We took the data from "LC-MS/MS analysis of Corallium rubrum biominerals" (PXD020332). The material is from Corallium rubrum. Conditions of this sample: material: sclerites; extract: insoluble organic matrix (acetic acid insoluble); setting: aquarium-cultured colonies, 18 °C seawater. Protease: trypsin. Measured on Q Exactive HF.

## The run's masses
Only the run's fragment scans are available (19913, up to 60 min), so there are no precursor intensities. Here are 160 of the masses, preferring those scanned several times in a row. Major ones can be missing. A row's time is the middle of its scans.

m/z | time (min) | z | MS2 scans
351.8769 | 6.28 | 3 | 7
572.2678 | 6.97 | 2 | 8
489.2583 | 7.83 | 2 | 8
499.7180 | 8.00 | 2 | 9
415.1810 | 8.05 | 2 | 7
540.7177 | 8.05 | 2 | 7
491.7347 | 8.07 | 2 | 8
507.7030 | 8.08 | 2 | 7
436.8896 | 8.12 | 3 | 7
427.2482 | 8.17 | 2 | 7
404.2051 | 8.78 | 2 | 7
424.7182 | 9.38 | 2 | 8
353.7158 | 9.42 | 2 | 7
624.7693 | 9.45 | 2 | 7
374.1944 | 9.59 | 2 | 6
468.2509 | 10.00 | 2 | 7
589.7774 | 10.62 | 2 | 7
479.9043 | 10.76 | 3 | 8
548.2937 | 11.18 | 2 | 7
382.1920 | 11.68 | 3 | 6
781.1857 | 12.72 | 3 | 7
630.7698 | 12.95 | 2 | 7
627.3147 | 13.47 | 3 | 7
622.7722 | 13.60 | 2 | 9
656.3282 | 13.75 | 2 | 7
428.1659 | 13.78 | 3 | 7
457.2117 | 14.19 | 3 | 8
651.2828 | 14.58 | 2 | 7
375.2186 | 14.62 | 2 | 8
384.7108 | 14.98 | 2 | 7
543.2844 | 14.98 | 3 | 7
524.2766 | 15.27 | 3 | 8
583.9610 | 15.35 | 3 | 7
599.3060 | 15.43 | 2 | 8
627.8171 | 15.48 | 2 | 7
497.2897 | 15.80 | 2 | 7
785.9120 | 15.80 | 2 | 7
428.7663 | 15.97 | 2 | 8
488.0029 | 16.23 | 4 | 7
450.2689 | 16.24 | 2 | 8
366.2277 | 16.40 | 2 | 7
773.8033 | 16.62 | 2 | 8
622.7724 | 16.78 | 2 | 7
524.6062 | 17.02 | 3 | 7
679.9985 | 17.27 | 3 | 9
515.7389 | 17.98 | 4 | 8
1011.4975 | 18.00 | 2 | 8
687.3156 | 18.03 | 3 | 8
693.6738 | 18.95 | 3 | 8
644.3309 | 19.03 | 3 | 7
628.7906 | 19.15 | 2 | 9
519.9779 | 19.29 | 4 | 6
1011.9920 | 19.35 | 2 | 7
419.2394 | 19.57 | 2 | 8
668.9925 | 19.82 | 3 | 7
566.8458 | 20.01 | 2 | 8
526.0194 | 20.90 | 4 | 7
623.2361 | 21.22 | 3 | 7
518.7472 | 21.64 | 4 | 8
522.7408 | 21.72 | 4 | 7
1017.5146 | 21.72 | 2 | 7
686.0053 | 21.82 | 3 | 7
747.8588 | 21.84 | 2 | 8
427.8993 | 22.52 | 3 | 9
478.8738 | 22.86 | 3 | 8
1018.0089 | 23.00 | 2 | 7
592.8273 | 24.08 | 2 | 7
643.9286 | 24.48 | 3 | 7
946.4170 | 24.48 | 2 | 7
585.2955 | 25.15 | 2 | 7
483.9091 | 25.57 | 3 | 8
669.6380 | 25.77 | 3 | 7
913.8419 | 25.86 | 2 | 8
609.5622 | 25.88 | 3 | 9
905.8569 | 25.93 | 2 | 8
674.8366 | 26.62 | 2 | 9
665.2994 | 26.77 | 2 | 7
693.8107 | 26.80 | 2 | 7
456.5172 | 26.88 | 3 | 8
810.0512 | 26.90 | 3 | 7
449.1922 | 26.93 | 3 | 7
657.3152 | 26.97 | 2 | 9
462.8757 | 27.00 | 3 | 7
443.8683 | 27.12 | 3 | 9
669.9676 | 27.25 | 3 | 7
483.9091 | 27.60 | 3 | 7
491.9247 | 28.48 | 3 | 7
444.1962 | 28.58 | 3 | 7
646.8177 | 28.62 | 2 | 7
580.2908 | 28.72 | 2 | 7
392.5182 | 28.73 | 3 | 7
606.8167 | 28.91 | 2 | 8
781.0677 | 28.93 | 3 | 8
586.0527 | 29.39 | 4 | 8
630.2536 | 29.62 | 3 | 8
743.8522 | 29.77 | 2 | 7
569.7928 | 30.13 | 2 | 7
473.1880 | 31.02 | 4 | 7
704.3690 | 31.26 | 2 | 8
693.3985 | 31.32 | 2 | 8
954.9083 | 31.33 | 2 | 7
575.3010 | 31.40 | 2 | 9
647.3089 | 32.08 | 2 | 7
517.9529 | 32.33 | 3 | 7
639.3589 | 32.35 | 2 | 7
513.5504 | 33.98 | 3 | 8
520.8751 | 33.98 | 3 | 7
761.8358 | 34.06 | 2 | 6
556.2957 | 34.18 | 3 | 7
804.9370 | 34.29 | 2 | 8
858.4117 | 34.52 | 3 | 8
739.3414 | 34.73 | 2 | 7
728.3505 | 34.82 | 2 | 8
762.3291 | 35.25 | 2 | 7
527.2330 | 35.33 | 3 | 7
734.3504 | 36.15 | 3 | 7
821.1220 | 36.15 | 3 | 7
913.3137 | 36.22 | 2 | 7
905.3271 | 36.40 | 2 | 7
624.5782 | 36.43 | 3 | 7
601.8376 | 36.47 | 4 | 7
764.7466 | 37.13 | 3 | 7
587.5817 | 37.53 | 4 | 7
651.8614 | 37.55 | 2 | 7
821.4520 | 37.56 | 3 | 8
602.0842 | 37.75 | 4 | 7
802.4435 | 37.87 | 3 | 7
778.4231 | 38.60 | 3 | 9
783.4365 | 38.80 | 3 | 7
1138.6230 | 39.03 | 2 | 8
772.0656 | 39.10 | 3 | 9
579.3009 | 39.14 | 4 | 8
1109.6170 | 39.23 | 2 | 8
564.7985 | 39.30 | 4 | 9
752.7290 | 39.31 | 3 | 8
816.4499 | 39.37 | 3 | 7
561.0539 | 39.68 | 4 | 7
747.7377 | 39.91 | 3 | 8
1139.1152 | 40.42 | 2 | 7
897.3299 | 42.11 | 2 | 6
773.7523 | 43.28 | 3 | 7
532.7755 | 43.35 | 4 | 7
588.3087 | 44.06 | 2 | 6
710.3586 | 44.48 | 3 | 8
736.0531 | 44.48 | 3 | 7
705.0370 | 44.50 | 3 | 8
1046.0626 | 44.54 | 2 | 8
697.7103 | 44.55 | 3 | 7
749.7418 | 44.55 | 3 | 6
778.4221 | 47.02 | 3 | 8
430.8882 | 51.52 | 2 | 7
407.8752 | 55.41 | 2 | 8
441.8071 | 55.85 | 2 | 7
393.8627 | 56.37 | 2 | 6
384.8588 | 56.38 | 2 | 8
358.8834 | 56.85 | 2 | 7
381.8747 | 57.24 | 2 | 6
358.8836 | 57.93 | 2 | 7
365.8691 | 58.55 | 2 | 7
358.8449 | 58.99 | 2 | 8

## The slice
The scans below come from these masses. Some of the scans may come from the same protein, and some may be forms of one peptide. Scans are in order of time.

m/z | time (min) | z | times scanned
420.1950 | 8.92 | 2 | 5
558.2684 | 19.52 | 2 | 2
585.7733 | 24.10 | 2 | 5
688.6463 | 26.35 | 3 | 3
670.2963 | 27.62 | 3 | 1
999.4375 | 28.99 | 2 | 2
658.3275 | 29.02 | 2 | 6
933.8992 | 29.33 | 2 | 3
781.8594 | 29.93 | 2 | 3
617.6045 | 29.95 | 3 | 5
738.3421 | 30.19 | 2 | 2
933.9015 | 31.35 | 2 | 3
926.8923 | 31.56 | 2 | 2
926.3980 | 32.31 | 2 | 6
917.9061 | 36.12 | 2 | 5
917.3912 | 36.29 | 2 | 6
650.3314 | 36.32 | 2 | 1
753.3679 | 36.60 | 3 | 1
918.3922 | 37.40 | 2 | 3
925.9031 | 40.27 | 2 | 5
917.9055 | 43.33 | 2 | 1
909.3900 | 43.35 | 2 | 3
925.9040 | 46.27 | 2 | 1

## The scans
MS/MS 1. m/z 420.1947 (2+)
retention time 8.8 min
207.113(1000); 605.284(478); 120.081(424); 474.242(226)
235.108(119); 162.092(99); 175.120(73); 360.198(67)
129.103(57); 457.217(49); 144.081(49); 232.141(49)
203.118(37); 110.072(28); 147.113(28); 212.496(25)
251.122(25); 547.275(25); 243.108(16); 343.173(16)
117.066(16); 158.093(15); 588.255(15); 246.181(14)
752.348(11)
Matched peaks:
175.120  y(1) +R
232.141  y(2) +G
360.198  y(3) +Q
474.242  y(4) +N
605.284  y(5) +M
752.348  y(6) +F
235.108  b(2) +SF
158.093  y(1)-NH3
343.173  y(3)-NH3
457.217  y(4)-NH3
588.255  y(5)-NH3
207.113  a(2)
243.108  NQ internal
120.081  immonium F
Interpretation: SFMNQGR (confidence 0.99)
Source protein: Scleritin (I1VRM5, Corallium rubrum)

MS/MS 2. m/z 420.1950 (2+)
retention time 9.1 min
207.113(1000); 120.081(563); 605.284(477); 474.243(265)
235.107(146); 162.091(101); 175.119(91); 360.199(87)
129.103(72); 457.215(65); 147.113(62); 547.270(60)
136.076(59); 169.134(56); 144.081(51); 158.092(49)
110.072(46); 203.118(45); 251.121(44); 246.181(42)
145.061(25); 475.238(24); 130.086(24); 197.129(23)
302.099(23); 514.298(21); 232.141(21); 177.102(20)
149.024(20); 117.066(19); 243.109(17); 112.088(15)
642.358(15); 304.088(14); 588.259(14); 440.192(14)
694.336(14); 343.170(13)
Same precursor as scan 1 and at about the same time. Recurring here: that scan's b(2), y(1), y(2), y(3), y(4) and y(5).
Matched peaks:
175.119  y(1) +R
232.141  y(2) +G
360.199  y(3) +Q
474.243  y(4) +N
605.284  y(5) +M
235.107  b(2) +SF
158.092  y(1)-NH3
343.170  y(3)-NH3
457.215  y(4)-NH3
588.259  y(5)-NH3
207.113  a(2)
243.109  NQ internal
112.088  immonium R-NH3
120.081  immonium F
Interpretation: SFMNQGR (confidence 0.99)
Source protein: Scleritin (I1VRM5, Corallium rubrum)

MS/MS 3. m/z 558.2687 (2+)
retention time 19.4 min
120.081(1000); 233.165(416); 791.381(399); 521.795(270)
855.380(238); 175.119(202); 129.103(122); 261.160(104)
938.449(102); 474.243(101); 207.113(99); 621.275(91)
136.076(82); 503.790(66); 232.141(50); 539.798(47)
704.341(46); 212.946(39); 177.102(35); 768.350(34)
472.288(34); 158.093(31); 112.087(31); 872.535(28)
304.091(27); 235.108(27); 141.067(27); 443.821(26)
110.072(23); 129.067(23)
Against scan 2, this peptide measures about 276.15 Da heavier. Recurring here: that scan's y(1), y(2) and y(4).
Matched peaks:
175.119  y(1) +R
232.141  y(2) +G
474.243  y(4) +NQ
621.275  y(5) +M[Oxidation]
768.350  y(6) +F
855.380  y(7) +S
261.160  b(2) +IF
158.093  y(1)-NH3
791.381  y(7)-CH4SO
938.449  y(8)-CH4SO
233.165  a(2)
207.113  FS-CO internal
235.108  FS internal
112.087  immonium R-NH3
120.081  immonium F
Interpretation: IFSFM[Oxidation]NQGR (confidence 0.99)
Source protein: Scleritin (I1VRM5, Corallium rubrum)

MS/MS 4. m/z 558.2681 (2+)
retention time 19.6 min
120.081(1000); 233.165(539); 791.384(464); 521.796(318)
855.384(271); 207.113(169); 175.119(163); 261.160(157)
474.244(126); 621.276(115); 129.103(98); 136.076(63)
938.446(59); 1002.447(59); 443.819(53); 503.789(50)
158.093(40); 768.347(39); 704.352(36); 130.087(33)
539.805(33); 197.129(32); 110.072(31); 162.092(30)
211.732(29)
The same precursor as scan 3 and at about the same time. Shared peaks include scan 3's b(2), y(1), y(4), y(5), y(6) and y(7).
Matched peaks:
175.119  y(1) +R
474.244  y(4) +NQG
621.276  y(5) +M[Oxidation]
768.347  y(6) +F
855.384  y(7) +S
1002.447  y(8) +F
261.160  b(2) +IF
158.093  y(1)-NH3
704.352  y(6)-CH4SO
791.384  y(7)-CH4SO
938.446  y(8)-CH4SO
233.165  a(2)
120.081  immonium F
Interpretation: IFSFM[Oxidation]NQGR (confidence 0.99)
Source protein: Scleritin (I1VRM5, Corallium rubrum)

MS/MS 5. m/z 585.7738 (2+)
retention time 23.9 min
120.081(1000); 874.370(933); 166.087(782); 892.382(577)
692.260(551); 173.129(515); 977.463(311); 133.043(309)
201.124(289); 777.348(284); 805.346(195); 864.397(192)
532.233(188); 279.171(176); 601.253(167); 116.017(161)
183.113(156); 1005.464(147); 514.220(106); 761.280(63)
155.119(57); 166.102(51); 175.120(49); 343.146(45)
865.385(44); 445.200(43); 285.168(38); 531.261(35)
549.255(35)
Matched peaks:
166.087  y(1) +F
279.171  y(2) +I
285.168  b(2) +RQ
445.200  b(3) +C[Carbamidomethyl]
532.233  b(4) +S
692.260  b(5) +C[Carbamidomethyl]
805.346  b(6) +I
892.382  b(7) +S
1005.464  b(8) +I
514.220  b(4)-H2O
874.370  b(7)-H2O
777.348  a(6)
977.463  a(8)
173.129  IS-CO internal
183.113  IS-H2O internal
201.124  IS internal
120.081  immonium F
133.043  immonium C(cam)
Interpretation: RQC[Carbamidomethyl]SC[Carbamidomethyl]ISIF (confidence 0.99)
Source protein: Scleritin (I1VRM5, Corallium rubrum)

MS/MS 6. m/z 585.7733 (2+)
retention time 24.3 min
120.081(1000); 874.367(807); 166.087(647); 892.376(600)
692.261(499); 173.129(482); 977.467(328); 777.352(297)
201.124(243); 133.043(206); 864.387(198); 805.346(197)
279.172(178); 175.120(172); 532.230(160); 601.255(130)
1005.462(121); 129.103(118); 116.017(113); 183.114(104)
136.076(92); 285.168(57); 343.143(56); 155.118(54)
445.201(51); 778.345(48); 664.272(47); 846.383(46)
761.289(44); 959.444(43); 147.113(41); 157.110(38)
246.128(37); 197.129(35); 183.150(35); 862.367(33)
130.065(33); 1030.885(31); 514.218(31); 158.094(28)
The same precursor as scan 5 and at about the same time. Shared peaks include scan 5's b(3), b(4), b(5), b(6), b(7), b(8), y(1) and y(2).
Matched peaks:
166.087  y(1) +F
279.172  y(2) +I
285.168  b(2) +RQ
445.201  b(3) +C[Carbamidomethyl]
532.230  b(4) +S
692.261  b(5) +C[Carbamidomethyl]
805.346  b(6) +I
892.376  b(7) +S
1005.462  b(8) +I
514.218  b(4)-H2O
874.367  b(7)-H2O
777.352  a(6)
864.387  a(7)
977.467  a(8)
173.129  IS-CO internal
183.114  IS-H2O internal
201.124  IS internal
120.081  immonium F
133.043  immonium C(cam)
Interpretation: RQC[Carbamidomethyl]SC[Carbamidomethyl]ISIF (confidence 0.99)
Source protein: Scleritin (I1VRM5, Corallium rubrum)

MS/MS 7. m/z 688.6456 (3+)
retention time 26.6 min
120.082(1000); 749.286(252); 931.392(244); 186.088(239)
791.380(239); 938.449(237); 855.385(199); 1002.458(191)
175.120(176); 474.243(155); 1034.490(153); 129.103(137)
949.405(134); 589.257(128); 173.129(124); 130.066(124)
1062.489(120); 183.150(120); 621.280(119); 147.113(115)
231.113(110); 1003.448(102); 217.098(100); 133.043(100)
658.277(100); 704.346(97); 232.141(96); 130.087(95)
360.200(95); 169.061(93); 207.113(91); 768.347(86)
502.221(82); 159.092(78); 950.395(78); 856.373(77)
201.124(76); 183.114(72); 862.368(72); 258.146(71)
Relative to scan 3, the neutral mass is about 948.39 Da heavier. Recurring here: scan 3's y(1), y(2), y(4), y(5), y(6) and y(7).
Matched peaks:
175.120  y(1) +R
232.141  y(2) +G
360.200  y(3) +Q
474.243  y(4) +N
621.280  y(5) +M[Oxidation]
768.347  y(6) +F
855.385  y(7) +S
1002.458  y(8) +F
502.221  b(3) +[Carbamidomethyl]-RQC[Carbamidomethyl]
589.257  b(4) +S
749.286  b(5) +C[Carbamidomethyl]
862.368  b(6) +I
949.405  b(7) +S
1062.489  b(8) +I
704.346  y(6)-CH4SO
791.380  y(7)-CH4SO
938.449  y(8)-CH4SO
931.392  b(7)-H2O
1034.490  a(8)
173.129  IS-CO internal
183.114  IS-H2O internal
186.088  QG internal
201.124  IS internal
120.082  immonium F
133.043  immonium C(cam)
Interpretation: [Carbamidomethyl]-RQC[Carbamidomethyl]SC[Carbamidomethyl]ISIFSFM[Oxidation]NQGR (confidence 0.70)
Source protein: Scleritin (I1VRM5, Corallium rubrum), if the peptide is right

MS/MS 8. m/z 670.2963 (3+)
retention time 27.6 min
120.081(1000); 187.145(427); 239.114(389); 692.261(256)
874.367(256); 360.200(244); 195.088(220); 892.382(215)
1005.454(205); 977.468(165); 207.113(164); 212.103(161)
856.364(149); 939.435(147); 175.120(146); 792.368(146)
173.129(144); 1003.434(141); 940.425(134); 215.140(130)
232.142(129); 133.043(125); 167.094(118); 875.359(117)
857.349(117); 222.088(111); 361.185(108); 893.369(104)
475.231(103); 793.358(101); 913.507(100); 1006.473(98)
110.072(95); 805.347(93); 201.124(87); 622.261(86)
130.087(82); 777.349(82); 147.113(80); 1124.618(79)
Matched peaks:
175.120  y(1) +R
232.142  y(2) +G
360.200  y(3) +Q
475.231  y(4) +N[Deamidated]
622.261  y(5) +M[Oxidation]
856.364  y(7) +SF
1003.434  y(8) +F
692.261  b(5)
805.347  b(6) +I
892.382  b(7) +S
1005.454  b(8) +I
792.368  y(7)-CH4SO
939.435  y(8)-CH4SO
874.367  b(7)-H2O
875.359  b(7)-NH3
777.349  a(6)
977.468  a(8)
173.129  IS-CO internal
201.124  IS internal
120.081  immonium F
133.043  immonium C(cam)
Interpretation: RQC[Carbamidomethyl]SC[Carbamidomethyl]ISIFSFM[Oxidation]N[Deamidated]QGR picked at isotope +1 (confidence 0.65) or RQC[Carbamidomethyl]SC[Carbamidomethyl]ISIFSFM[Oxidation]NQ[Deamidated]GR picked at isotope +1 (confidence 0.20)
Source protein: Scleritin (I1VRM5, Corallium rubrum)

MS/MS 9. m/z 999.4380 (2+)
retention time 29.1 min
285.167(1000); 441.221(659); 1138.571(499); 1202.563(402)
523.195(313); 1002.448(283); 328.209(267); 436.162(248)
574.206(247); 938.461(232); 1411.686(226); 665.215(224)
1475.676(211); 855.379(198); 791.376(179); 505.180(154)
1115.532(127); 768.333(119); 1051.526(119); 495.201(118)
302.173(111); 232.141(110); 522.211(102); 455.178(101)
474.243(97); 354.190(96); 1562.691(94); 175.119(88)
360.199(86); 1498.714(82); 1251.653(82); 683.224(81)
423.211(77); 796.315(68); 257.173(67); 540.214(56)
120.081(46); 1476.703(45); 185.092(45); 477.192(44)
Relative to scan 3, this peptide measures about 882.34 Da heavier. Recurring here: scan 3's y(1), y(2), y(4) and y(7).
Matched peaks:
175.119  y(1) +R
232.141  y(2) +G
360.199  y(3) +Q
474.243  y(4) +N
855.379  y(7) +SFM[Oxidation]
1002.448  y(8) +F
1115.532  y(9) +I
1202.563  y(10) +S
1475.676  y(12) +C[Carbamidomethyl]I
285.167  b(2) +RQ
436.162  b(3) +C[Trioxidation]
523.195  b(4) +S
683.224  b(5) +C[Carbamidomethyl]
796.315  b(6) +I
791.376  y(7)-CH4SO
1138.571  y(10)-CH4SO
1251.653  y(11)-CH4SO
1411.686  y(12)-CH4SO
1498.714  y(13)-CH4SO
505.180  b(4)-H2O
665.215  b(5)-H2O
257.173  a(2)
495.201  a(4)
120.081  immonium F
Interpretation: RQC[Trioxidation]SC[Carbamidomethyl]ISIFSFM[Oxidation]NQGR (confidence 0.90)
Source protein: Scleritin (I1VRM5, Corallium rubrum)

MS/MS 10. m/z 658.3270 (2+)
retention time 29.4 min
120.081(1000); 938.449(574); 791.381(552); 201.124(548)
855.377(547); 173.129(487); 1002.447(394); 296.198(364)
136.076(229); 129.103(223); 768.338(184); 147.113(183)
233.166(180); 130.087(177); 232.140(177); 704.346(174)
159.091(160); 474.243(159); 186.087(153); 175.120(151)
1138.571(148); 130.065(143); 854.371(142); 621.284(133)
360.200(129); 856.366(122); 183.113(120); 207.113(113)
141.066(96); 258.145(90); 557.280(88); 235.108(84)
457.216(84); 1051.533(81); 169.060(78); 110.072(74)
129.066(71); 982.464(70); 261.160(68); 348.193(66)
Against scan 3, the neutral mass is about 200.12 Da heavier. Shared peaks include scan 3's y(1), y(2), y(4), y(5), y(6) and y(7).
Matched peaks:
175.120  y(1) +R
232.140  y(2) +G
360.200  y(3) +Q
474.243  y(4) +N
621.284  y(5) +M[Oxidation]
768.338  y(6) +F
855.377  y(7) +S
1002.447  y(8) +F
201.124  b(2) +IS
457.216  y(4)-NH3
557.280  y(5)-CH4SO
704.346  y(6)-CH4SO
791.381  y(7)-CH4SO
1051.533  y(9)-CH4SO
1138.571  y(10)-CH4SO
183.113  b(2)-H2O
296.198  b(3)-H2O
938.449  b(8)-H2O
173.129  a(2)
186.087  QG internal
207.113  FS-CO internal
233.166  IF-CO internal
235.108  FS internal
261.160  IF internal
348.193  SIF internal
120.081  immonium F
Interpretation: ISIFSFM[Oxidation]NQGR (confidence 0.99)
Source protein: Scleritin (I1VRM5, Corallium rubrum)

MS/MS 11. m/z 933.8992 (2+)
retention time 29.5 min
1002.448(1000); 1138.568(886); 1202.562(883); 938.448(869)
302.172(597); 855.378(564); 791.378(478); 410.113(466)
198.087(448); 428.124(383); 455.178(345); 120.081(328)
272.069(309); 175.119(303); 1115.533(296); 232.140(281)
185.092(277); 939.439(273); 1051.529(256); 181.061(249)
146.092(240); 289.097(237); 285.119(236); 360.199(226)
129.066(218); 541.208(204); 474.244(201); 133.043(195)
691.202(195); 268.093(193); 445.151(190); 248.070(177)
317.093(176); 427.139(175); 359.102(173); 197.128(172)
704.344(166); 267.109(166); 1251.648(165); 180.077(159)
Matched peaks:
175.119  y(1) +R
232.140  y(2) +G
360.199  y(3) +Q
474.244  y(4) +N
289.097  b(2) +QC[Carbamidomethyl]
272.069  b(2)-NH3
359.102  b(3)-NH3
120.081  immonium F
133.043  immonium C(cam)
Interpretation: QC[Carbamidomethyl]SC[Carbamidomethyl]ISIFSFM[Dioxidation]NQGR (confidence 0.35)
Source protein: Scleritin (I1VRM5, Corallium rubrum), if the peptide is right

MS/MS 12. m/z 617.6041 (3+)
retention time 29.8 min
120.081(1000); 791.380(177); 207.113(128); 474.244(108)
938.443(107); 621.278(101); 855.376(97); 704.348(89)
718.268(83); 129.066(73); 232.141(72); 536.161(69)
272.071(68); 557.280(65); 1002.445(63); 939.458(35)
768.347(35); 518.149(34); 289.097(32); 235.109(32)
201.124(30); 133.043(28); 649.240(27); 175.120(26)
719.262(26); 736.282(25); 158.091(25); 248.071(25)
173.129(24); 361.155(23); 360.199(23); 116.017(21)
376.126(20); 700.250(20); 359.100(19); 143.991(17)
Against scan 10, the neutral mass is about 535.15 Da heavier. Recurring here: scan 10's y(1), y(2), y(3), y(4), y(5), y(6), y(7) and y(8). Moved by the same mass: that scan's b(2) to 736.282 (b(6) here).
Matched peaks:
175.120  y(1) +R
232.141  y(2) +G
360.199  y(3) +Q
474.244  y(4) +N
621.278  y(5) +M[Oxidation]
768.347  y(6) +F
855.376  y(7) +S
1002.445  y(8) +F
289.097  b(2) +QC[Carbamidomethyl]
376.126  b(3) +S
536.161  b(4) +C[Carbamidomethyl]
649.240  b(5) +I
736.282  b(6) +S
158.091  y(1)-NH3
557.280  y(5)-CH4SO
704.348  y(6)-CH4SO
791.380  y(7)-CH4SO
938.443  y(8)-CH4SO
272.071  b(2)-NH3
359.100  b(3)-NH3
518.149  b(4)-H2O
718.268  b(6)-H2O
719.262  b(6)-NH3
173.129  IS-CO internal
201.124  IS internal
207.113  FS-CO internal
235.109  FS internal
248.071  C[Carbamidomethyl]S internal
361.155  SC[Carbamidomethyl]I internal
120.081  immonium F
133.043  immonium C(cam)
Interpretation: QC[Carbamidomethyl]SC[Carbamidomethyl]ISIFSFM[Oxidation]NQGR (confidence 0.99)
Source protein: Scleritin (I1VRM5, Corallium rubrum)

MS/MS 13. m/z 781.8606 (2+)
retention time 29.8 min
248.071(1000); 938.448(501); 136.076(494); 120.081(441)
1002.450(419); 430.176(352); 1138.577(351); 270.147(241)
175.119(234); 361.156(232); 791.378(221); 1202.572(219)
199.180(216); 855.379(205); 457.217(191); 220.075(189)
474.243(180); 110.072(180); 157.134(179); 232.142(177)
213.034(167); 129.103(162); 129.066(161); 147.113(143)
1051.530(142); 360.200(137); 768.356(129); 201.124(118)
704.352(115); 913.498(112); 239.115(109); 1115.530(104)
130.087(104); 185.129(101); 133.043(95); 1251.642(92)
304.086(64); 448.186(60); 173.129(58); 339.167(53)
Compared with scan 10, the neutral mass is about 247.07 Da heavier. Shared peaks include scan 10's y(1), y(2), y(3), y(4), y(6), y(7) and y(8). Shifted by that mass: scan 10's b(2) to 448.186 (b(4) here).
Matched peaks:
175.119  y(1) +R
232.142  y(2) +G
360.200  y(3) +Q
474.243  y(4) +N
768.356  y(6) +FM[Oxidation]
855.379  y(7) +S
1002.450  y(8) +F
1115.530  y(9) +I
1202.572  y(10) +S
248.071  b(2) +SC[Carbamidomethyl]
361.156  b(3) +I
448.186  b(4) +S
457.217  y(4)-NH3
704.352  y(6)-CH4SO
791.378  y(7)-CH4SO
938.448  y(8)-CH4SO
1051.530  y(9)-CH4SO
430.176  b(4)-H2O
220.075  a(2)
173.129  IS-CO internal
201.124  IS internal
120.081  immonium F
133.043  immonium C(cam)
Interpretation: SC[Carbamidomethyl]ISIFSFM[Oxidation]NQGR (confidence 0.99)
Source protein: Scleritin (I1VRM5, Corallium rubrum)

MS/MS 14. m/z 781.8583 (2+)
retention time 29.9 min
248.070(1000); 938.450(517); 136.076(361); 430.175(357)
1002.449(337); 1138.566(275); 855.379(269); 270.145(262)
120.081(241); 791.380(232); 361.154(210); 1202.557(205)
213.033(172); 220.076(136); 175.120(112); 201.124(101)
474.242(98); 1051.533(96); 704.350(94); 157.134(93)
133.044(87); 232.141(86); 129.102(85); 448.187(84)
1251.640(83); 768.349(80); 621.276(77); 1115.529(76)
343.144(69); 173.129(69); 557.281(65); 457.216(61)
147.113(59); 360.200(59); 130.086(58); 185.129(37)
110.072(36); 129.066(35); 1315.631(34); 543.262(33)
The same precursor as scan 13 and at about the same time. The peaks in common include that scan's y(2), y(3), y(4), y(6), y(7), y(8), y(9) and y(10).
Matched peaks:
175.120  y(1) +R
232.141  y(2) +G
360.200  y(3) +Q
474.242  y(4) +N
621.276  y(5) +M[Oxidation]
768.349  y(6) +F
855.379  y(7) +S
1002.449  y(8) +F
1115.529  y(9) +I
1202.557  y(10) +S
248.070  b(2) +SC[Carbamidomethyl]
361.154  b(3) +I
448.187  b(4) +S
457.216  y(4)-NH3
557.281  y(5)-CH4SO
704.350  y(6)-CH4SO
791.380  y(7)-CH4SO
938.450  y(8)-CH4SO
1051.533  y(9)-CH4SO
1138.566  y(10)-CH4SO
343.144  b(3)-H2O
430.175  b(4)-H2O
543.262  b(5)-H2O
220.076  a(2)
173.129  IS-CO internal
201.124  IS internal
120.081  immonium F
133.044  immonium C(cam)
Interpretation: SC[Carbamidomethyl]ISIFSFM[Oxidation]NQGR (confidence 0.99)
Source protein: Scleritin (I1VRM5, Corallium rubrum)

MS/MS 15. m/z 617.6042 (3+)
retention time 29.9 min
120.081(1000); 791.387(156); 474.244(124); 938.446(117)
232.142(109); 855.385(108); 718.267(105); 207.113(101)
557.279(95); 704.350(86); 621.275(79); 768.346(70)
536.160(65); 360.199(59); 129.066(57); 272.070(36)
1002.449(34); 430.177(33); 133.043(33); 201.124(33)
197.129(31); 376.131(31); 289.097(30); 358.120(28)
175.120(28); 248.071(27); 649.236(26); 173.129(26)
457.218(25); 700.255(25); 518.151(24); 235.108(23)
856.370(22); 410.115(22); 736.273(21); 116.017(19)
Same precursor as scan 12 and at about the same time. The peaks in common include scan 12's y(1), y(2), y(3), y(4), y(5), y(6), y(7) and y(8).
Matched peaks:
175.120  y(1) +R
232.142  y(2) +G
360.199  y(3) +Q
474.244  y(4) +N
621.275  y(5) +M[Oxidation]
768.346  y(6) +F
855.385  y(7) +S
1002.449  y(8) +F
289.097  b(2) +QC[Carbamidomethyl]
376.131  b(3) +S
536.160  b(4) +C[Carbamidomethyl]
649.236  b(5) +I
736.273  b(6) +S
457.218  y(4)-NH3
557.279  y(5)-CH4SO
704.350  y(6)-CH4SO
791.387  y(7)-CH4SO
938.446  y(8)-CH4SO
272.070  b(2)-NH3
358.120  b(3)-H2O
518.151  b(4)-H2O
718.267  b(6)-H2O
173.129  IS-CO internal
201.124  IS internal
207.113  FS-CO internal
235.108  FS internal
248.071  C[Carbamidomethyl]S internal
120.081  immonium F
133.043  immonium C(cam)
Interpretation: QC[Carbamidomethyl]SC[Carbamidomethyl]ISIFSFM[Oxidation]NQGR (confidence 0.99)
Source protein: Scleritin (I1VRM5, Corallium rubrum)

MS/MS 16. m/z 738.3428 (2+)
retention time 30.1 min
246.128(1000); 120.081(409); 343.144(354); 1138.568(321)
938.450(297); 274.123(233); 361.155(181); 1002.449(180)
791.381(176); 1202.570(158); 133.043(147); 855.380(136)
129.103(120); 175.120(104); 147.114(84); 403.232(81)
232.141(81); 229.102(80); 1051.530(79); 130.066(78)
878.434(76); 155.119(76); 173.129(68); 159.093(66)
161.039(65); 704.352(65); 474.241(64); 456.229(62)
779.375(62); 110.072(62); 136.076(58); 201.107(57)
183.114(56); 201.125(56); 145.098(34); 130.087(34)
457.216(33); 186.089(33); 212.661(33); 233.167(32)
Against scan 14, this peptide measures about 87.03 Da lighter. Shared peaks include scan 14's y(1), y(2), y(7) and y(10). Moved by the same mass: that scan's b(3) to 274.123 (b(2) here), b(4) to 361.155 (b(3) here).
Matched peaks:
175.120  y(1) +R
232.141  y(2) +G
855.380  y(7)
1202.570  y(10) +SIF
274.123  b(2) +C[Carbamidomethyl]I
361.155  b(3) +S
474.241  b(4) +I
1002.449  b(8)
457.216  y(4)-NH3
704.352  y(6)-CH4SO
791.381  y(7)-CH4SO
938.450  y(8)-CH4SO
1051.530  y(9)-CH4SO
1138.568  y(10)-CH4SO
343.144  b(3)-H2O
456.229  b(4)-H2O
133.043  a(1)
246.128  a(2)
173.129  IS-CO internal
183.114  IS-H2O internal
186.089  QG internal
201.125  IS internal
120.081  immonium F
Interpretation: C[Carbamidomethyl]ISIFSFM[Oxidation]NQGR (confidence 0.99)
Source protein: Scleritin (I1VRM5, Corallium rubrum)

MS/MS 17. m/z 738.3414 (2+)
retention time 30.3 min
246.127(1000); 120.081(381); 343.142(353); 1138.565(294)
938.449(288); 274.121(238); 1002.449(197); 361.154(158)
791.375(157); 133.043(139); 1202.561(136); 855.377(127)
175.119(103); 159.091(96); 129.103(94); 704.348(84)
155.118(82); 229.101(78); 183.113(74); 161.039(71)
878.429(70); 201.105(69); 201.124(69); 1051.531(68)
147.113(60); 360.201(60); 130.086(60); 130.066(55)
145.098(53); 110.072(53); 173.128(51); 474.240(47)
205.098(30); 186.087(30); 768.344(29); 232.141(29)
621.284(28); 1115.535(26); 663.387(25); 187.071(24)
Same precursor as scan 16 and at about the same time. Recurring here: that scan's b(2), b(3), b(4), b(8), y(1), y(2), y(7) and y(10).
Matched peaks:
175.119  y(1) +R
232.141  y(2) +G
360.201  y(3) +Q
621.284  y(5) +M[Oxidation]N
768.344  y(6) +F
855.377  y(7) +S
1115.535  y(9) +IF
1202.561  y(10) +S
274.121  b(2) +C[Carbamidomethyl]I
361.154  b(3) +S
474.240  b(4) +I
1002.449  b(8)
704.348  y(6)-CH4SO
938.449  y(8)-CH4SO
1051.531  y(9)-CH4SO
1138.565  y(10)-CH4SO
343.142  b(3)-H2O
133.043  a(1)
246.127  a(2)
173.128  IS-CO internal
183.113  IS-H2O internal
186.087  QG internal
201.124  IS internal
120.081  immonium F
Interpretation: C[Carbamidomethyl]ISIFSFM[Oxidation]NQGR (confidence 0.99)
Source protein: Scleritin (I1VRM5, Corallium rubrum)

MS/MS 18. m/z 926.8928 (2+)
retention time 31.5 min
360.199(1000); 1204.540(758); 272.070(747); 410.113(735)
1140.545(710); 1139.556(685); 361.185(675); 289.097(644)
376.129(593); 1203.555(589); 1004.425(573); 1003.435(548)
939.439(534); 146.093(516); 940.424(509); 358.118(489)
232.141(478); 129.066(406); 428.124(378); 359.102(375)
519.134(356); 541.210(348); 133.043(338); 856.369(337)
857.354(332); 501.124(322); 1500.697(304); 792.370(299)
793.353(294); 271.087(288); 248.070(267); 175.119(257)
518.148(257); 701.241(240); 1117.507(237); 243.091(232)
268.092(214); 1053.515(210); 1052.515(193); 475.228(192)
Matched peaks:
175.119  y(1) +R
232.141  y(2) +G
360.199  y(3) +Q
475.228  y(4) +N[Deamidated]
856.369  y(7) +SFM[Oxidation]
1003.435  y(8) +F
1203.555  y(10) +SI
289.097  b(2) +QC[Carbamidomethyl]
376.129  b(3) +S
792.370  y(7)-CH4SO
939.439  y(8)-CH4SO
1052.515  y(9)-CH4SO
1139.556  y(10)-CH4SO
271.087  b(2)-H2O
272.070  b(2)-NH3
358.118  b(3)-H2O
359.102  b(3)-NH3
518.148  b(4)-H2O
519.134  b(4)-NH3
248.070  C[Carbamidomethyl]S internal
133.043  immonium C(cam)
1053.515  y(9)-CH4SO M+1
Interpretation: QC[Carbamidomethyl]SC[Carbamidomethyl]ISIFSFM[Oxidation]N[Deamidated]QGR picked at isotope +1 (confidence 0.65) or QC[Carbamidomethyl]SC[Carbamidomethyl]ISIFSFM[Oxidation]N[Deamidated]Q[Deamidated]GR (confidence 0.10) or QC[Carbamidomethyl]SC[Carbamidomethyl]ISIFSFM[Oxidation]NQ[Deamidated]GR picked at isotope +1 (confidence 0.10)
The 1 Da shift has two readings: isotope or deamidation.
Source protein: Scleritin (I1VRM5, Corallium rubrum)

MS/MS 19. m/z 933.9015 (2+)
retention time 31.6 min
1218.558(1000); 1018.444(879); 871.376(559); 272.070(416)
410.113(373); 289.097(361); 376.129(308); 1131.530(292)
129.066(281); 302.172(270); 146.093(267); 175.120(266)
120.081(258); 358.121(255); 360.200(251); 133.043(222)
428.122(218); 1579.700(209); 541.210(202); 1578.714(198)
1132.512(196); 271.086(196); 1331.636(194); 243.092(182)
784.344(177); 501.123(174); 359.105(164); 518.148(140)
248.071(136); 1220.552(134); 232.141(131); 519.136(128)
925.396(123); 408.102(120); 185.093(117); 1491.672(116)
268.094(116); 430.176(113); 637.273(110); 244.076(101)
Compared with scan 15, the neutral mass is about 16.00 Da heavier. Shared peaks include scan 15's b(2), b(3), y(1), y(2) and y(3). Moved by the same mass: scan 15's y(5) to 637.273, y(6) to 784.344, y(7) to 871.376, y(8) to 1018.444.
Matched peaks:
175.120  y(1) +R
232.141  y(2) +G
360.200  y(3) +Q
637.273  y(5) +M[Dioxidation]N
784.344  y(6) +F
871.376  y(7) +S
1018.444  y(8) +F
1131.530  y(9) +I
1218.558  y(10) +S
1331.636  y(11) +I
1491.672  y(12) +C[Carbamidomethyl]
1578.714  y(13) +S
289.097  b(2) +QC[Carbamidomethyl]
376.129  b(3) +S
271.086  b(2)-H2O
272.070  b(2)-NH3
358.121  b(3)-H2O
359.105  b(3)-NH3
518.148  b(4)-H2O
519.136  b(4)-NH3
925.396  prec-NH3 2+
248.071  C[Carbamidomethyl]S internal
408.102  C[Carbamidomethyl]SC[Carbamidomethyl] internal
120.081  immonium F
133.043  immonium C(cam)
Interpretation: QC[Carbamidomethyl]SC[Carbamidomethyl]ISIFSFM[Dioxidation]NQGR (confidence 0.85)
Source protein: Scleritin (I1VRM5, Corallium rubrum)

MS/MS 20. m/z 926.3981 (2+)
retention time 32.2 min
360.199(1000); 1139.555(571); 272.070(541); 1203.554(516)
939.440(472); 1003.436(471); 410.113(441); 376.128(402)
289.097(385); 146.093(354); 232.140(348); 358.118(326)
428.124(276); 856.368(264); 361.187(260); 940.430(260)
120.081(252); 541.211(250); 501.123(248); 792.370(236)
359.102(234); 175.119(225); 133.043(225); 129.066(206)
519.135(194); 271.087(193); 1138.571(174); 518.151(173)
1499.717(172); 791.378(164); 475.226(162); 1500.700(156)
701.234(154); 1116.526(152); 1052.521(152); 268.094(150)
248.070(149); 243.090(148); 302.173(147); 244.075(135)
Compared with scan 15, this peptide measures about 0.99 Da heavier. The peaks in common include that scan's b(2), b(3), y(1), y(2) and y(3). Moved by the same mass: that scan's y(4) to 475.226, y(7) to 856.368, y(8) to 1003.436.
Matched peaks:
175.119  y(1) +R
232.140  y(2) +G
360.199  y(3) +Q
475.226  y(4) +N[Deamidated]
856.368  y(7) +SFM[Oxidation]
1003.436  y(8) +F
1116.526  y(9) +I
1203.554  y(10) +S
289.097  b(2) +QC[Carbamidomethyl]
376.128  b(3) +S
792.370  y(7)-CH4SO
939.440  y(8)-CH4SO
1052.521  y(9)-CH4SO
1139.555  y(10)-CH4SO
271.087  b(2)-H2O
272.070  b(2)-NH3
358.118  b(3)-H2O
359.102  b(3)-NH3
518.151  b(4)-H2O
519.135  b(4)-NH3
248.070  C[Carbamidomethyl]S internal
120.081  immonium F
133.043  immonium C(cam)
Interpretation: QC[Carbamidomethyl]SC[Carbamidomethyl]ISIFSFM[Oxidation]N[Deamidated]QGR (confidence 0.85) or QC[Carbamidomethyl]SC[Carbamidomethyl]ISIFSFM[Oxidation]NQ[Deamidated]GR (confidence 0.10)
Localization is not certain.
Source protein: Scleritin (I1VRM5, Corallium rubrum)

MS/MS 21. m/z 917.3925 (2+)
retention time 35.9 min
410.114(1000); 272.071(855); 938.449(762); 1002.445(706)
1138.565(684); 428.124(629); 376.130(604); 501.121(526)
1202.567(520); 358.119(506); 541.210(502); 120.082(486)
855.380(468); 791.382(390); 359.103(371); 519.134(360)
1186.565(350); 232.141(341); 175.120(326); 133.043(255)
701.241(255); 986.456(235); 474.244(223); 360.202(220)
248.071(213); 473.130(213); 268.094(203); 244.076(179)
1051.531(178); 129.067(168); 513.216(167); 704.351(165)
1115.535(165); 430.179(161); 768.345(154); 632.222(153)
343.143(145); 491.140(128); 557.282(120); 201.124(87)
Compared with scan 12, this peptide measures about 17.02 Da lighter. Recurring here: that scan's y(1), y(2), y(3), y(4), y(6), y(7) and y(8). Shifted by that mass: that scan's b(2) to 272.071, b(3) to 359.103, b(4) to 519.134, b(5) to 632.222.
Matched peaks:
175.120  y(1) +R
232.141  y(2) +G
360.202  y(3) +Q
474.244  y(4) +N
768.345  y(6) +FM[Oxidation]
855.380  y(7) +S
1002.445  y(8) +F
1115.535  y(9) +I
1202.567  y(10) +S
272.071  b(2) +[Gln->pyro-Glu]-QC[Carbamidomethyl]
359.103  b(3) +S
519.134  b(4) +C[Carbamidomethyl]
632.222  b(5) +I
557.282  y(5)-CH4SO
704.351  y(6)-CH4SO
791.382  y(7)-CH4SO
938.449  y(8)-CH4SO
1051.531  y(9)-CH4SO
1138.565  y(10)-CH4SO
501.121  b(4)-H2O
701.241  b(6)-H2O
244.076  a(2)
491.140  a(4)
201.124  IS internal
248.071  C[Carbamidomethyl]S internal
120.082  immonium F
133.043  immonium C(cam)
Interpretation: [Gln->pyro-Glu]-QC[Carbamidomethyl]SC[Carbamidomethyl]ISIFSFM[Oxidation]NQGR (confidence 0.99)
Source protein: Scleritin (I1VRM5, Corallium rubrum)

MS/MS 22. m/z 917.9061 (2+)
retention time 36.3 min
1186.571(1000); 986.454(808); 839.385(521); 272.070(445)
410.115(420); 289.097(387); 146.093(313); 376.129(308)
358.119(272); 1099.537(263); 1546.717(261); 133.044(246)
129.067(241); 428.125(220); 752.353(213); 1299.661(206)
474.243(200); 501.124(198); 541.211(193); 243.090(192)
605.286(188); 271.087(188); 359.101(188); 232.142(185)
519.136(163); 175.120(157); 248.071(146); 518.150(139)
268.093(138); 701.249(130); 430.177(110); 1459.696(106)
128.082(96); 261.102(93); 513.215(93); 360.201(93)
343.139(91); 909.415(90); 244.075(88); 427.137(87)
Relative to scan 12, the neutral mass is about 15.99 Da lighter. Shared peaks include scan 12's b(2), b(3), y(1), y(2), y(3) and y(4). Moved by the same mass: scan 12's y(5) to 605.286, y(6) to 752.353, y(7) to 839.385, y(8) to 986.454.
Matched peaks:
175.120  y(1) +R
232.142  y(2) +G
360.201  y(3) +Q
474.243  y(4) +N
605.286  y(5) +M
752.353  y(6) +F
839.385  y(7) +S
986.454  y(8) +F
1099.537  y(9) +I
1186.571  y(10) +S
1299.661  y(11) +I
1459.696  y(12) +C[Carbamidomethyl]
1546.717  y(13) +S
289.097  b(2) +QC[Carbamidomethyl]
376.129  b(3) +S
271.087  b(2)-H2O
272.070  b(2)-NH3
358.119  b(3)-H2O
359.101  b(3)-NH3
518.150  b(4)-H2O
519.136  b(4)-NH3
261.102  a(2)
248.071  C[Carbamidomethyl]S internal
513.215  FSFM internal
133.044  immonium C(cam)
Interpretation: QC[Carbamidomethyl]SC[Carbamidomethyl]ISIFSFMNQGR (confidence 0.99)
Source protein: Scleritin (I1VRM5, Corallium rubrum)

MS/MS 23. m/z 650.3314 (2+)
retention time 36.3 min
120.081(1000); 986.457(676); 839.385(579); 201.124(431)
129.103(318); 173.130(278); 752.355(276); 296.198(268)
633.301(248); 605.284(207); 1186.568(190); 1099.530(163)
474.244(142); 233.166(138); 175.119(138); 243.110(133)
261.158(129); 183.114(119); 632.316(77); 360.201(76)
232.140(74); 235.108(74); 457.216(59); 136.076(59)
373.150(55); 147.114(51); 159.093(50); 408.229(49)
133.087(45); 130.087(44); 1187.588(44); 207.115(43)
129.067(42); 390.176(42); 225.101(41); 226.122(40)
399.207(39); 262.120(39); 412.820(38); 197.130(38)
Relative to scan 10, the neutral mass is about 15.99 Da lighter. Shared peaks include that scan's b(2), y(1), y(2), y(3) and y(4). Moved by the same mass: scan 10's y(5) to 605.284, y(6) to 752.355, y(7) to 839.385, y(8) to 986.457.
Matched peaks:
175.119  y(1) +R
232.140  y(2) +G
360.201  y(3) +Q
474.244  y(4) +N
605.284  y(5) +M
752.355  y(6) +F
839.385  y(7) +S
986.457  y(8) +F
1099.530  y(9) +I
1186.568  y(10) +S
201.124  b(2) +IS
457.216  y(4)-NH3
183.114  b(2)-H2O
296.198  b(3)-H2O
173.130  a(2)
207.115  FS-CO internal
233.166  IF-CO internal
235.108  FS internal
243.110  NQ internal
261.158  IF internal
120.081  immonium F
Interpretation: ISIFSFMNQGR (confidence 0.99)
Source protein: Scleritin (I1VRM5, Corallium rubrum)

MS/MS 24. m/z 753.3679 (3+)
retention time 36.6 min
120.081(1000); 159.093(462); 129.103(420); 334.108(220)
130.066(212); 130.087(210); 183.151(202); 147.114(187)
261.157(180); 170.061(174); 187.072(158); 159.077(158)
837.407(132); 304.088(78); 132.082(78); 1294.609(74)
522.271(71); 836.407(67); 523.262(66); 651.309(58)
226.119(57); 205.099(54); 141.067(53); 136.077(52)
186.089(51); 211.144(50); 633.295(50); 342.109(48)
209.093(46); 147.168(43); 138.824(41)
Matched peaks:
147.114  y(1) +K
261.157  y(2) +N
522.271  y(4) +NF
651.309  y(5) +Q[Deamidated]
187.072  b(2) +DA
334.108  b(3) +M[Oxidation]
129.103  y(1)-H2O
130.087  y(1)-NH3
159.077  a(2)
205.099  FG internal
120.081  immonium F
159.093  immonium W
Interpretation: DAM[Oxidation]LVARTTFGEIWQ[Deamidated]NFNK (confidence 0.35) or DAM[Oxidation]LVARTTFGEIWQN[Deamidated]FNK (confidence 0.25) or DAM[Oxidation]LVARTTFGEIWQNFNK picked at isotope +1 (confidence 0.10) or DAM[Oxidation]LVARTTFGEIWQNFN[Deamidated]K (confidence 0.05)
The 1 Da shift has two readings: isotope or deamidation.
Source protein: Scleritin (I1VRM5, Corallium rubrum), if the peptide is right

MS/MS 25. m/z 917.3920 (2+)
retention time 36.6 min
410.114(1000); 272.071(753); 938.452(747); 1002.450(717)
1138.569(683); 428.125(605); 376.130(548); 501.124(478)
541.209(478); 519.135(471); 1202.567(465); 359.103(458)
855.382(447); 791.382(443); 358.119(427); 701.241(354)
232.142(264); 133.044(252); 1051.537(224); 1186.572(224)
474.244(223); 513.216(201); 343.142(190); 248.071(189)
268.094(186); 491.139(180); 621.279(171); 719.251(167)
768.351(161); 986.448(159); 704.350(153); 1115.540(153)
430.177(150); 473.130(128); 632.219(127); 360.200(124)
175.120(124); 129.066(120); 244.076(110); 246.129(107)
Same precursor as scan 21. Recurring here: that scan's y(2), y(3), y(4), y(6), y(7), y(8), y(9) and y(10).
Matched peaks:
175.120  y(1) +R
232.142  y(2) +G
360.200  y(3) +Q
474.244  y(4) +N
621.279  y(5) +M[Oxidation]
768.351  y(6) +F
855.382  y(7) +S
1002.450  y(8) +F
1115.540  y(9) +I
1202.567  y(10) +S
272.071  b(2) +[Gln->pyro-Glu]-QC[Carbamidomethyl]
359.103  b(3) +S
519.135  b(4) +C[Carbamidomethyl]
632.219  b(5) +I
719.251  b(6) +S
704.350  y(6)-CH4SO
791.382  y(7)-CH4SO
938.452  y(8)-CH4SO
1051.537  y(9)-CH4SO
1138.569  y(10)-CH4SO
501.124  b(4)-H2O
701.241  b(6)-H2O
244.076  a(2)
491.139  a(4)
248.071  C[Carbamidomethyl]S internal
133.044  immonium C(cam)
Interpretation: [Gln->pyro-Glu]-QC[Carbamidomethyl]SC[Carbamidomethyl]ISIFSFM[Oxidation]NQGR (confidence 0.99)
Source protein: Scleritin (I1VRM5, Corallium rubrum)

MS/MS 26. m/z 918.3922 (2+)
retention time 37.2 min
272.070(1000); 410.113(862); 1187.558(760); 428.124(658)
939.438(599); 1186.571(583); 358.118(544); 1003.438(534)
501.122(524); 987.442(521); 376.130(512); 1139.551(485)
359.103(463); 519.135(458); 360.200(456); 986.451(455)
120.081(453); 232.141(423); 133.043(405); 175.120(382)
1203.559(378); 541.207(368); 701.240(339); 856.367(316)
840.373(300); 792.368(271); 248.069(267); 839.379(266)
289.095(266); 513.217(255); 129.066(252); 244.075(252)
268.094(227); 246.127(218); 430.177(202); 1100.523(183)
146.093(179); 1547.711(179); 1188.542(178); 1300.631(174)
Compared with scan 22, this peptide measures about 0.97 Da heavier. Recurring here: that scan's b(2), b(3), y(1), y(2) and y(3). Shifted by that mass: that scan's y(7) to 840.373, y(8) to 987.442, y(9) to 1100.523, y(10) to 1187.558, y(11) to 1300.631.
Matched peaks:
175.120  y(1) +R
232.141  y(2) +G
360.200  y(3) +Q
840.373  y(7)
987.442  y(8) +F
1100.523  y(9) +I
1187.558  y(10) +S
1300.631  y(11) +I
1547.711  y(13) +SC[Carbamidomethyl]
289.095  b(2) +QC[Carbamidomethyl]
376.130  b(3) +S
272.070  b(2)-NH3
358.118  b(3)-H2O
359.103  b(3)-NH3
519.135  b(4)-NH3
248.069  C[Carbamidomethyl]S internal
513.217  FSFM internal
120.081  immonium F
133.043  immonium C(cam)
Interpretation: QC[Carbamidomethyl]SC[Carbamidomethyl]ISIFSFMN[Deamidated]QGR (confidence 0.85)
Source protein: Scleritin (I1VRM5, Corallium rubrum)

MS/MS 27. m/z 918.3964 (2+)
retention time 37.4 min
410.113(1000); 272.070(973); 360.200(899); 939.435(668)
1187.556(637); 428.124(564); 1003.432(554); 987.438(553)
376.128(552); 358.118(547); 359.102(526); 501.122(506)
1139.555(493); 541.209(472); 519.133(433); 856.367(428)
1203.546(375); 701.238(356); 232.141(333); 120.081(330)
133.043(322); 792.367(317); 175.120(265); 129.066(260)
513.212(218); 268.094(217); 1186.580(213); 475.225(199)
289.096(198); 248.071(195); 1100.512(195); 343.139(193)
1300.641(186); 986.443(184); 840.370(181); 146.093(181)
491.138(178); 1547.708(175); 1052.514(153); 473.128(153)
Same precursor as scan 26 and at about the same time. Recurring here: that scan's y(2), y(3), y(7), y(8), y(9), y(10), y(11) and y(13).
Matched peaks:
175.120  y(1) +R
232.141  y(2) +G
360.200  y(3) +Q
475.225  y(4) +N[Deamidated]
840.370  y(7) +SFM
987.438  y(8) +F
1100.512  y(9) +I
1187.556  y(10) +S
1300.641  y(11) +I
1547.708  y(13) +SC[Carbamidomethyl]
289.096  b(2) +QC[Carbamidomethyl]
376.128  b(3) +S
272.070  b(2)-NH3
358.118  b(3)-H2O
359.102  b(3)-NH3
519.133  b(4)-NH3
248.071  C[Carbamidomethyl]S internal
120.081  immonium F
133.043  immonium C(cam)
Interpretation: QC[Carbamidomethyl]SC[Carbamidomethyl]ISIFSFMN[Deamidated]QGR (confidence 0.95)
Source protein: Scleritin (I1VRM5, Corallium rubrum)

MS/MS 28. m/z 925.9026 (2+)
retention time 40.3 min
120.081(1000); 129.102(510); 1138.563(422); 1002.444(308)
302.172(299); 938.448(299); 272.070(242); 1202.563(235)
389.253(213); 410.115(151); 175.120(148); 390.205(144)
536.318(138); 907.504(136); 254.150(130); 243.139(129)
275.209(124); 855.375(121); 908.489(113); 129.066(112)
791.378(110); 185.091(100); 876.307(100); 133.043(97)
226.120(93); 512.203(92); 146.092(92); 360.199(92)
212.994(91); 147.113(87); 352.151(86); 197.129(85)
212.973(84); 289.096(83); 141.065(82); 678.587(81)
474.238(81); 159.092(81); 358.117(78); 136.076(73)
The same neutral mass as scan 15, in a different charge state, but 10 min later. Recurring here: that scan's b(2), y(1), y(3), y(4), y(7) and y(8).
Matched peaks:
175.120  y(1) +R
360.199  y(3) +QG
474.238  y(4) +N
855.375  y(7) +SFM[Oxidation]
1002.444  y(8) +F
1202.563  y(10) +SI
289.096  b(2) +QC[Carbamidomethyl]
791.378  y(7)-CH4SO
938.448  y(8)-CH4SO
1138.563  y(10)-CH4SO
272.070  b(2)-NH3
358.117  b(3)-H2O
120.081  immonium F
133.043  immonium C(cam)
Interpretation: QC[Carbamidomethyl]SC[Carbamidomethyl]ISIFSFM[Oxidation]NQGR (confidence 0.99)
Source protein: Scleritin (I1VRM5, Corallium rubrum)

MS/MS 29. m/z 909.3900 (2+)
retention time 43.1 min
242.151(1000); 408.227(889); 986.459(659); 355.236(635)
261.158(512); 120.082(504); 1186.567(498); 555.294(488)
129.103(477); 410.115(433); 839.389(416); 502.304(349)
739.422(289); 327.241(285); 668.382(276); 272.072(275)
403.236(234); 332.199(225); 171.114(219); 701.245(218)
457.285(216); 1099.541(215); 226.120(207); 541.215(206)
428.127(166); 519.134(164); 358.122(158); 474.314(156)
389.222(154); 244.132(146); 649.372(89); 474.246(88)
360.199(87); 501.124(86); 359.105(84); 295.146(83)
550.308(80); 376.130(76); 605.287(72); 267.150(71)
Compared with scan 25, this peptide measures about 16.00 Da lighter. The peaks in common include scan 25's b(2), b(3), b(4), y(3) and y(4). Shifted by that mass: that scan's y(5) to 605.287, y(7) to 839.389, y(8) to 986.459, y(9) to 1099.541, y(10) to 1186.567.
Matched peaks:
360.199  y(3) +QGR
474.246  y(4) +N
605.287  y(5) +M
839.389  y(7) +SF
986.459  y(8) +F
1099.541  y(9) +I
1186.567  y(10) +S
272.072  b(2) +[Gln->pyro-Glu]-QC[Carbamidomethyl]
359.105  b(3) +S
519.134  b(4) +C[Carbamidomethyl]
501.124  b(4)-H2O
701.245  b(6)-H2O
120.082  immonium F
Interpretation: [Gln->pyro-Glu]-QC[Carbamidomethyl]SC[Carbamidomethyl]ISIFSFMNQGR (confidence 0.99)
Source protein: Scleritin (I1VRM5, Corallium rubrum)

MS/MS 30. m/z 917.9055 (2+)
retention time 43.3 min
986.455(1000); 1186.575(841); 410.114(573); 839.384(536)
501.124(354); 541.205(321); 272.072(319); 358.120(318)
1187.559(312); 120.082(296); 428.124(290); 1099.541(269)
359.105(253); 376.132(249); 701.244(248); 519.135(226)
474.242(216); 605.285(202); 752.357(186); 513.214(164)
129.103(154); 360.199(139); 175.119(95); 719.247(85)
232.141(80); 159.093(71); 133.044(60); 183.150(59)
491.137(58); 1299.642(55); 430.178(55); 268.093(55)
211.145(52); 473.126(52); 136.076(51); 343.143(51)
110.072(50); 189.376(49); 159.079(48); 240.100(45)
Same precursor as scan 22, but 7 min later. Recurring here: that scan's y(4), y(5), y(6), y(7), y(8), y(9), y(10) and y(11).
Matched peaks:
175.119  y(1) +R
232.141  y(2) +G
360.199  y(3) +Q
474.242  y(4) +N
605.285  y(5) +M
752.357  y(6) +F
839.384  y(7) +S
986.455  y(8) +F
1099.541  y(9) +I
1186.575  y(10) +S
1299.642  y(11) +I
376.132  b(3) +QC[Carbamidomethyl]S
272.072  b(2)-NH3
358.120  b(3)-H2O
359.105  b(3)-NH3
519.135  b(4)-NH3
719.247  b(6)-NH3
120.082  immonium F
133.044  immonium C(cam)
Interpretation: QC[Carbamidomethyl]SC[Carbamidomethyl]ISIFSFMNQGR (confidence 0.99)
Source protein: Scleritin (I1VRM5, Corallium rubrum)

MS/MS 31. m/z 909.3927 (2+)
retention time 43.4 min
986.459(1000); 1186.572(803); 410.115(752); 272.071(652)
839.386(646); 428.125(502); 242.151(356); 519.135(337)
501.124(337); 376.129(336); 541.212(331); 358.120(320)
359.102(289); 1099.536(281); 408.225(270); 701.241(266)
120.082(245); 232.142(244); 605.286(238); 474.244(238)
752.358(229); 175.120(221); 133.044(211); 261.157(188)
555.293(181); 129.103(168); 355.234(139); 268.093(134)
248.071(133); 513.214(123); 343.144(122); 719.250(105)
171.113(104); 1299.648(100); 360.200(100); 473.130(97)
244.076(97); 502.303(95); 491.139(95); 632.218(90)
The same precursor as scan 29 and at about the same time. The peaks in common include that scan's b(4), y(3), y(4), y(5), y(7), y(8), y(9) and y(10).
Matched peaks:
175.120  y(1) +R
232.142  y(2) +G
360.200  y(3) +Q
474.244  y(4) +N
605.286  y(5) +M
752.358  y(6) +F
839.386  y(7) +S
986.459  y(8) +F
1099.536  y(9) +I
1186.572  y(10) +S
1299.648  y(11) +I
272.071  b(2) +[Gln->pyro-Glu]-QC[Carbamidomethyl]
359.102  b(3) +S
519.135  b(4) +C[Carbamidomethyl]
632.218  b(5) +I
719.250  b(6) +S
501.124  b(4)-H2O
701.241  b(6)-H2O
244.076  a(2)
491.139  a(4)
248.071  C[Carbamidomethyl]S internal
120.082  immonium F
133.044  immonium C(cam)
Interpretation: [Gln->pyro-Glu]-QC[Carbamidomethyl]SC[Carbamidomethyl]ISIFSFMNQGR (confidence 0.99)
Source protein: Scleritin (I1VRM5, Corallium rubrum)

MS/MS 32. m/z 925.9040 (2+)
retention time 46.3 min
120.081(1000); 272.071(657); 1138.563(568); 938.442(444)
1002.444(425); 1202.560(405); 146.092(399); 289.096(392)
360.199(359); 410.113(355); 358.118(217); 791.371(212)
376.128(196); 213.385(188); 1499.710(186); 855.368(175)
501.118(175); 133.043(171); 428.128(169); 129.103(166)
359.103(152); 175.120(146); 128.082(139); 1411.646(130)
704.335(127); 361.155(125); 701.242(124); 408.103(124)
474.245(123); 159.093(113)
Same neutral mass as scan 15, in a different charge state, but 16 min later. Recurring here: that scan's b(2), b(3), y(1), y(3), y(4) and y(8).
Matched peaks:
175.120  y(1) +R
360.199  y(3) +QG
474.245  y(4) +N
1002.444  y(8)
1202.560  y(10) +SI
289.096  b(2) +QC[Carbamidomethyl]
376.128  b(3) +S
938.442  y(8)-CH4SO
1138.563  y(10)-CH4SO
272.071  b(2)-NH3
358.118  b(3)-H2O
359.103  b(3)-NH3
361.155  SC[Carbamidomethyl]I internal
408.103  C[Carbamidomethyl]SC[Carbamidomethyl] internal
120.081  immonium F
133.043  immonium C(cam)
Interpretation: QC[Carbamidomethyl]SC[Carbamidomethyl]ISIFSFM[Oxidation]NQGR (confidence 0.99)
Source protein: Scleritin (I1VRM5, Corallium rubrum)

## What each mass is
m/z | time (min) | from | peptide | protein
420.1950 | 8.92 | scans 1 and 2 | SFMNQGR | Scleritin (I1VRM5)
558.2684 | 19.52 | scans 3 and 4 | IFSFM[Oxidation]NQGR | Scleritin (I1VRM5)
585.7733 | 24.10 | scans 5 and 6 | RQC[Carbamidomethyl]SC[Carbamidomethyl]ISIF | Scleritin (I1VRM5)
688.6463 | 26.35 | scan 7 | [Carbamidomethyl]-RQC[Carbamidomethyl]SC[Carbamidomethyl]ISIFSFM[Oxidation]NQGR (uncertain) | Scleritin (I1VRM5), if the peptide is right
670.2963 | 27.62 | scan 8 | RQC[Carbamidomethyl]SC[Carbamidomethyl]ISIFSFM[Oxidation]N[Deamidated]QGR picked at isotope +1 (uncertain) | Scleritin (I1VRM5)
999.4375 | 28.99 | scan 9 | RQC[Trioxidation]SC[Carbamidomethyl]ISIFSFM[Oxidation]NQGR | Scleritin (I1VRM5)
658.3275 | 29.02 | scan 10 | ISIFSFM[Oxidation]NQGR | Scleritin (I1VRM5)
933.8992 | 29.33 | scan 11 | QC[Carbamidomethyl]SC[Carbamidomethyl]ISIFSFM[Dioxidation]NQGR (only a guess) | Scleritin (I1VRM5), if the peptide is right
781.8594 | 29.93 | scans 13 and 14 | SC[Carbamidomethyl]ISIFSFM[Oxidation]NQGR | Scleritin (I1VRM5)
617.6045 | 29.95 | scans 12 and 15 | QC[Carbamidomethyl]SC[Carbamidomethyl]ISIFSFM[Oxidation]NQGR | Scleritin (I1VRM5)
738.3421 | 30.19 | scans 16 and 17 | C[Carbamidomethyl]ISIFSFM[Oxidation]NQGR | Scleritin (I1VRM5)
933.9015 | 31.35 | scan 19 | QC[Carbamidomethyl]SC[Carbamidomethyl]ISIFSFM[Dioxidation]NQGR | Scleritin (I1VRM5)
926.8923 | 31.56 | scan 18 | QC[Carbamidomethyl]SC[Carbamidomethyl]ISIFSFM[Oxidation]N[Deamidated]QGR picked at isotope +1 (uncertain) | Scleritin (I1VRM5)
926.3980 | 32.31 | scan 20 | QC[Carbamidomethyl]SC[Carbamidomethyl]ISIFSFM[Oxidation]N[Deamidated]QGR (site uncertain) | Scleritin (I1VRM5)
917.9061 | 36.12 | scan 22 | QC[Carbamidomethyl]SC[Carbamidomethyl]ISIFSFMNQGR | Scleritin (I1VRM5)
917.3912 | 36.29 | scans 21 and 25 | [Gln->pyro-Glu]-QC[Carbamidomethyl]SC[Carbamidomethyl]ISIFSFM[Oxidation]NQGR | Scleritin (I1VRM5)
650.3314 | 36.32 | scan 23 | ISIFSFMNQGR | Scleritin (I1VRM5)
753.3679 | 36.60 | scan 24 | DAM[Oxidation]LVARTTFGEIWQ[Deamidated]NFNK (only a guess) | Scleritin (I1VRM5), if the peptide is right
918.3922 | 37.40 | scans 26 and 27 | QC[Carbamidomethyl]SC[Carbamidomethyl]ISIFSFMN[Deamidated]QGR | Scleritin (I1VRM5)
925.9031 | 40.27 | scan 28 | QC[Carbamidomethyl]SC[Carbamidomethyl]ISIFSFM[Oxidation]NQGR | Scleritin (I1VRM5)
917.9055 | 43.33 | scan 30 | QC[Carbamidomethyl]SC[Carbamidomethyl]ISIFSFMNQGR | Scleritin (I1VRM5)
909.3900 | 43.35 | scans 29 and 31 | [Gln->pyro-Glu]-QC[Carbamidomethyl]SC[Carbamidomethyl]ISIFSFMNQGR | Scleritin (I1VRM5)
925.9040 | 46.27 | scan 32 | QC[Carbamidomethyl]SC[Carbamidomethyl]ISIFSFM[Oxidation]NQGR | Scleritin (I1VRM5)

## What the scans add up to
- Scans 1, 2, 3, 4, 5, 6, 8, 9, 10, 12, 13, 14, 15, 16, 17, 18, 19, 20, 21, 22, 23, 25, 26, 27, 28, 29, 30, 31 and 32: 8 peptides of Scleritin (I1VRM5, Corallium rubrum). These scans cover residues 89-104 of its 155 residues. Scans 7, 11 and 24 may belong here too.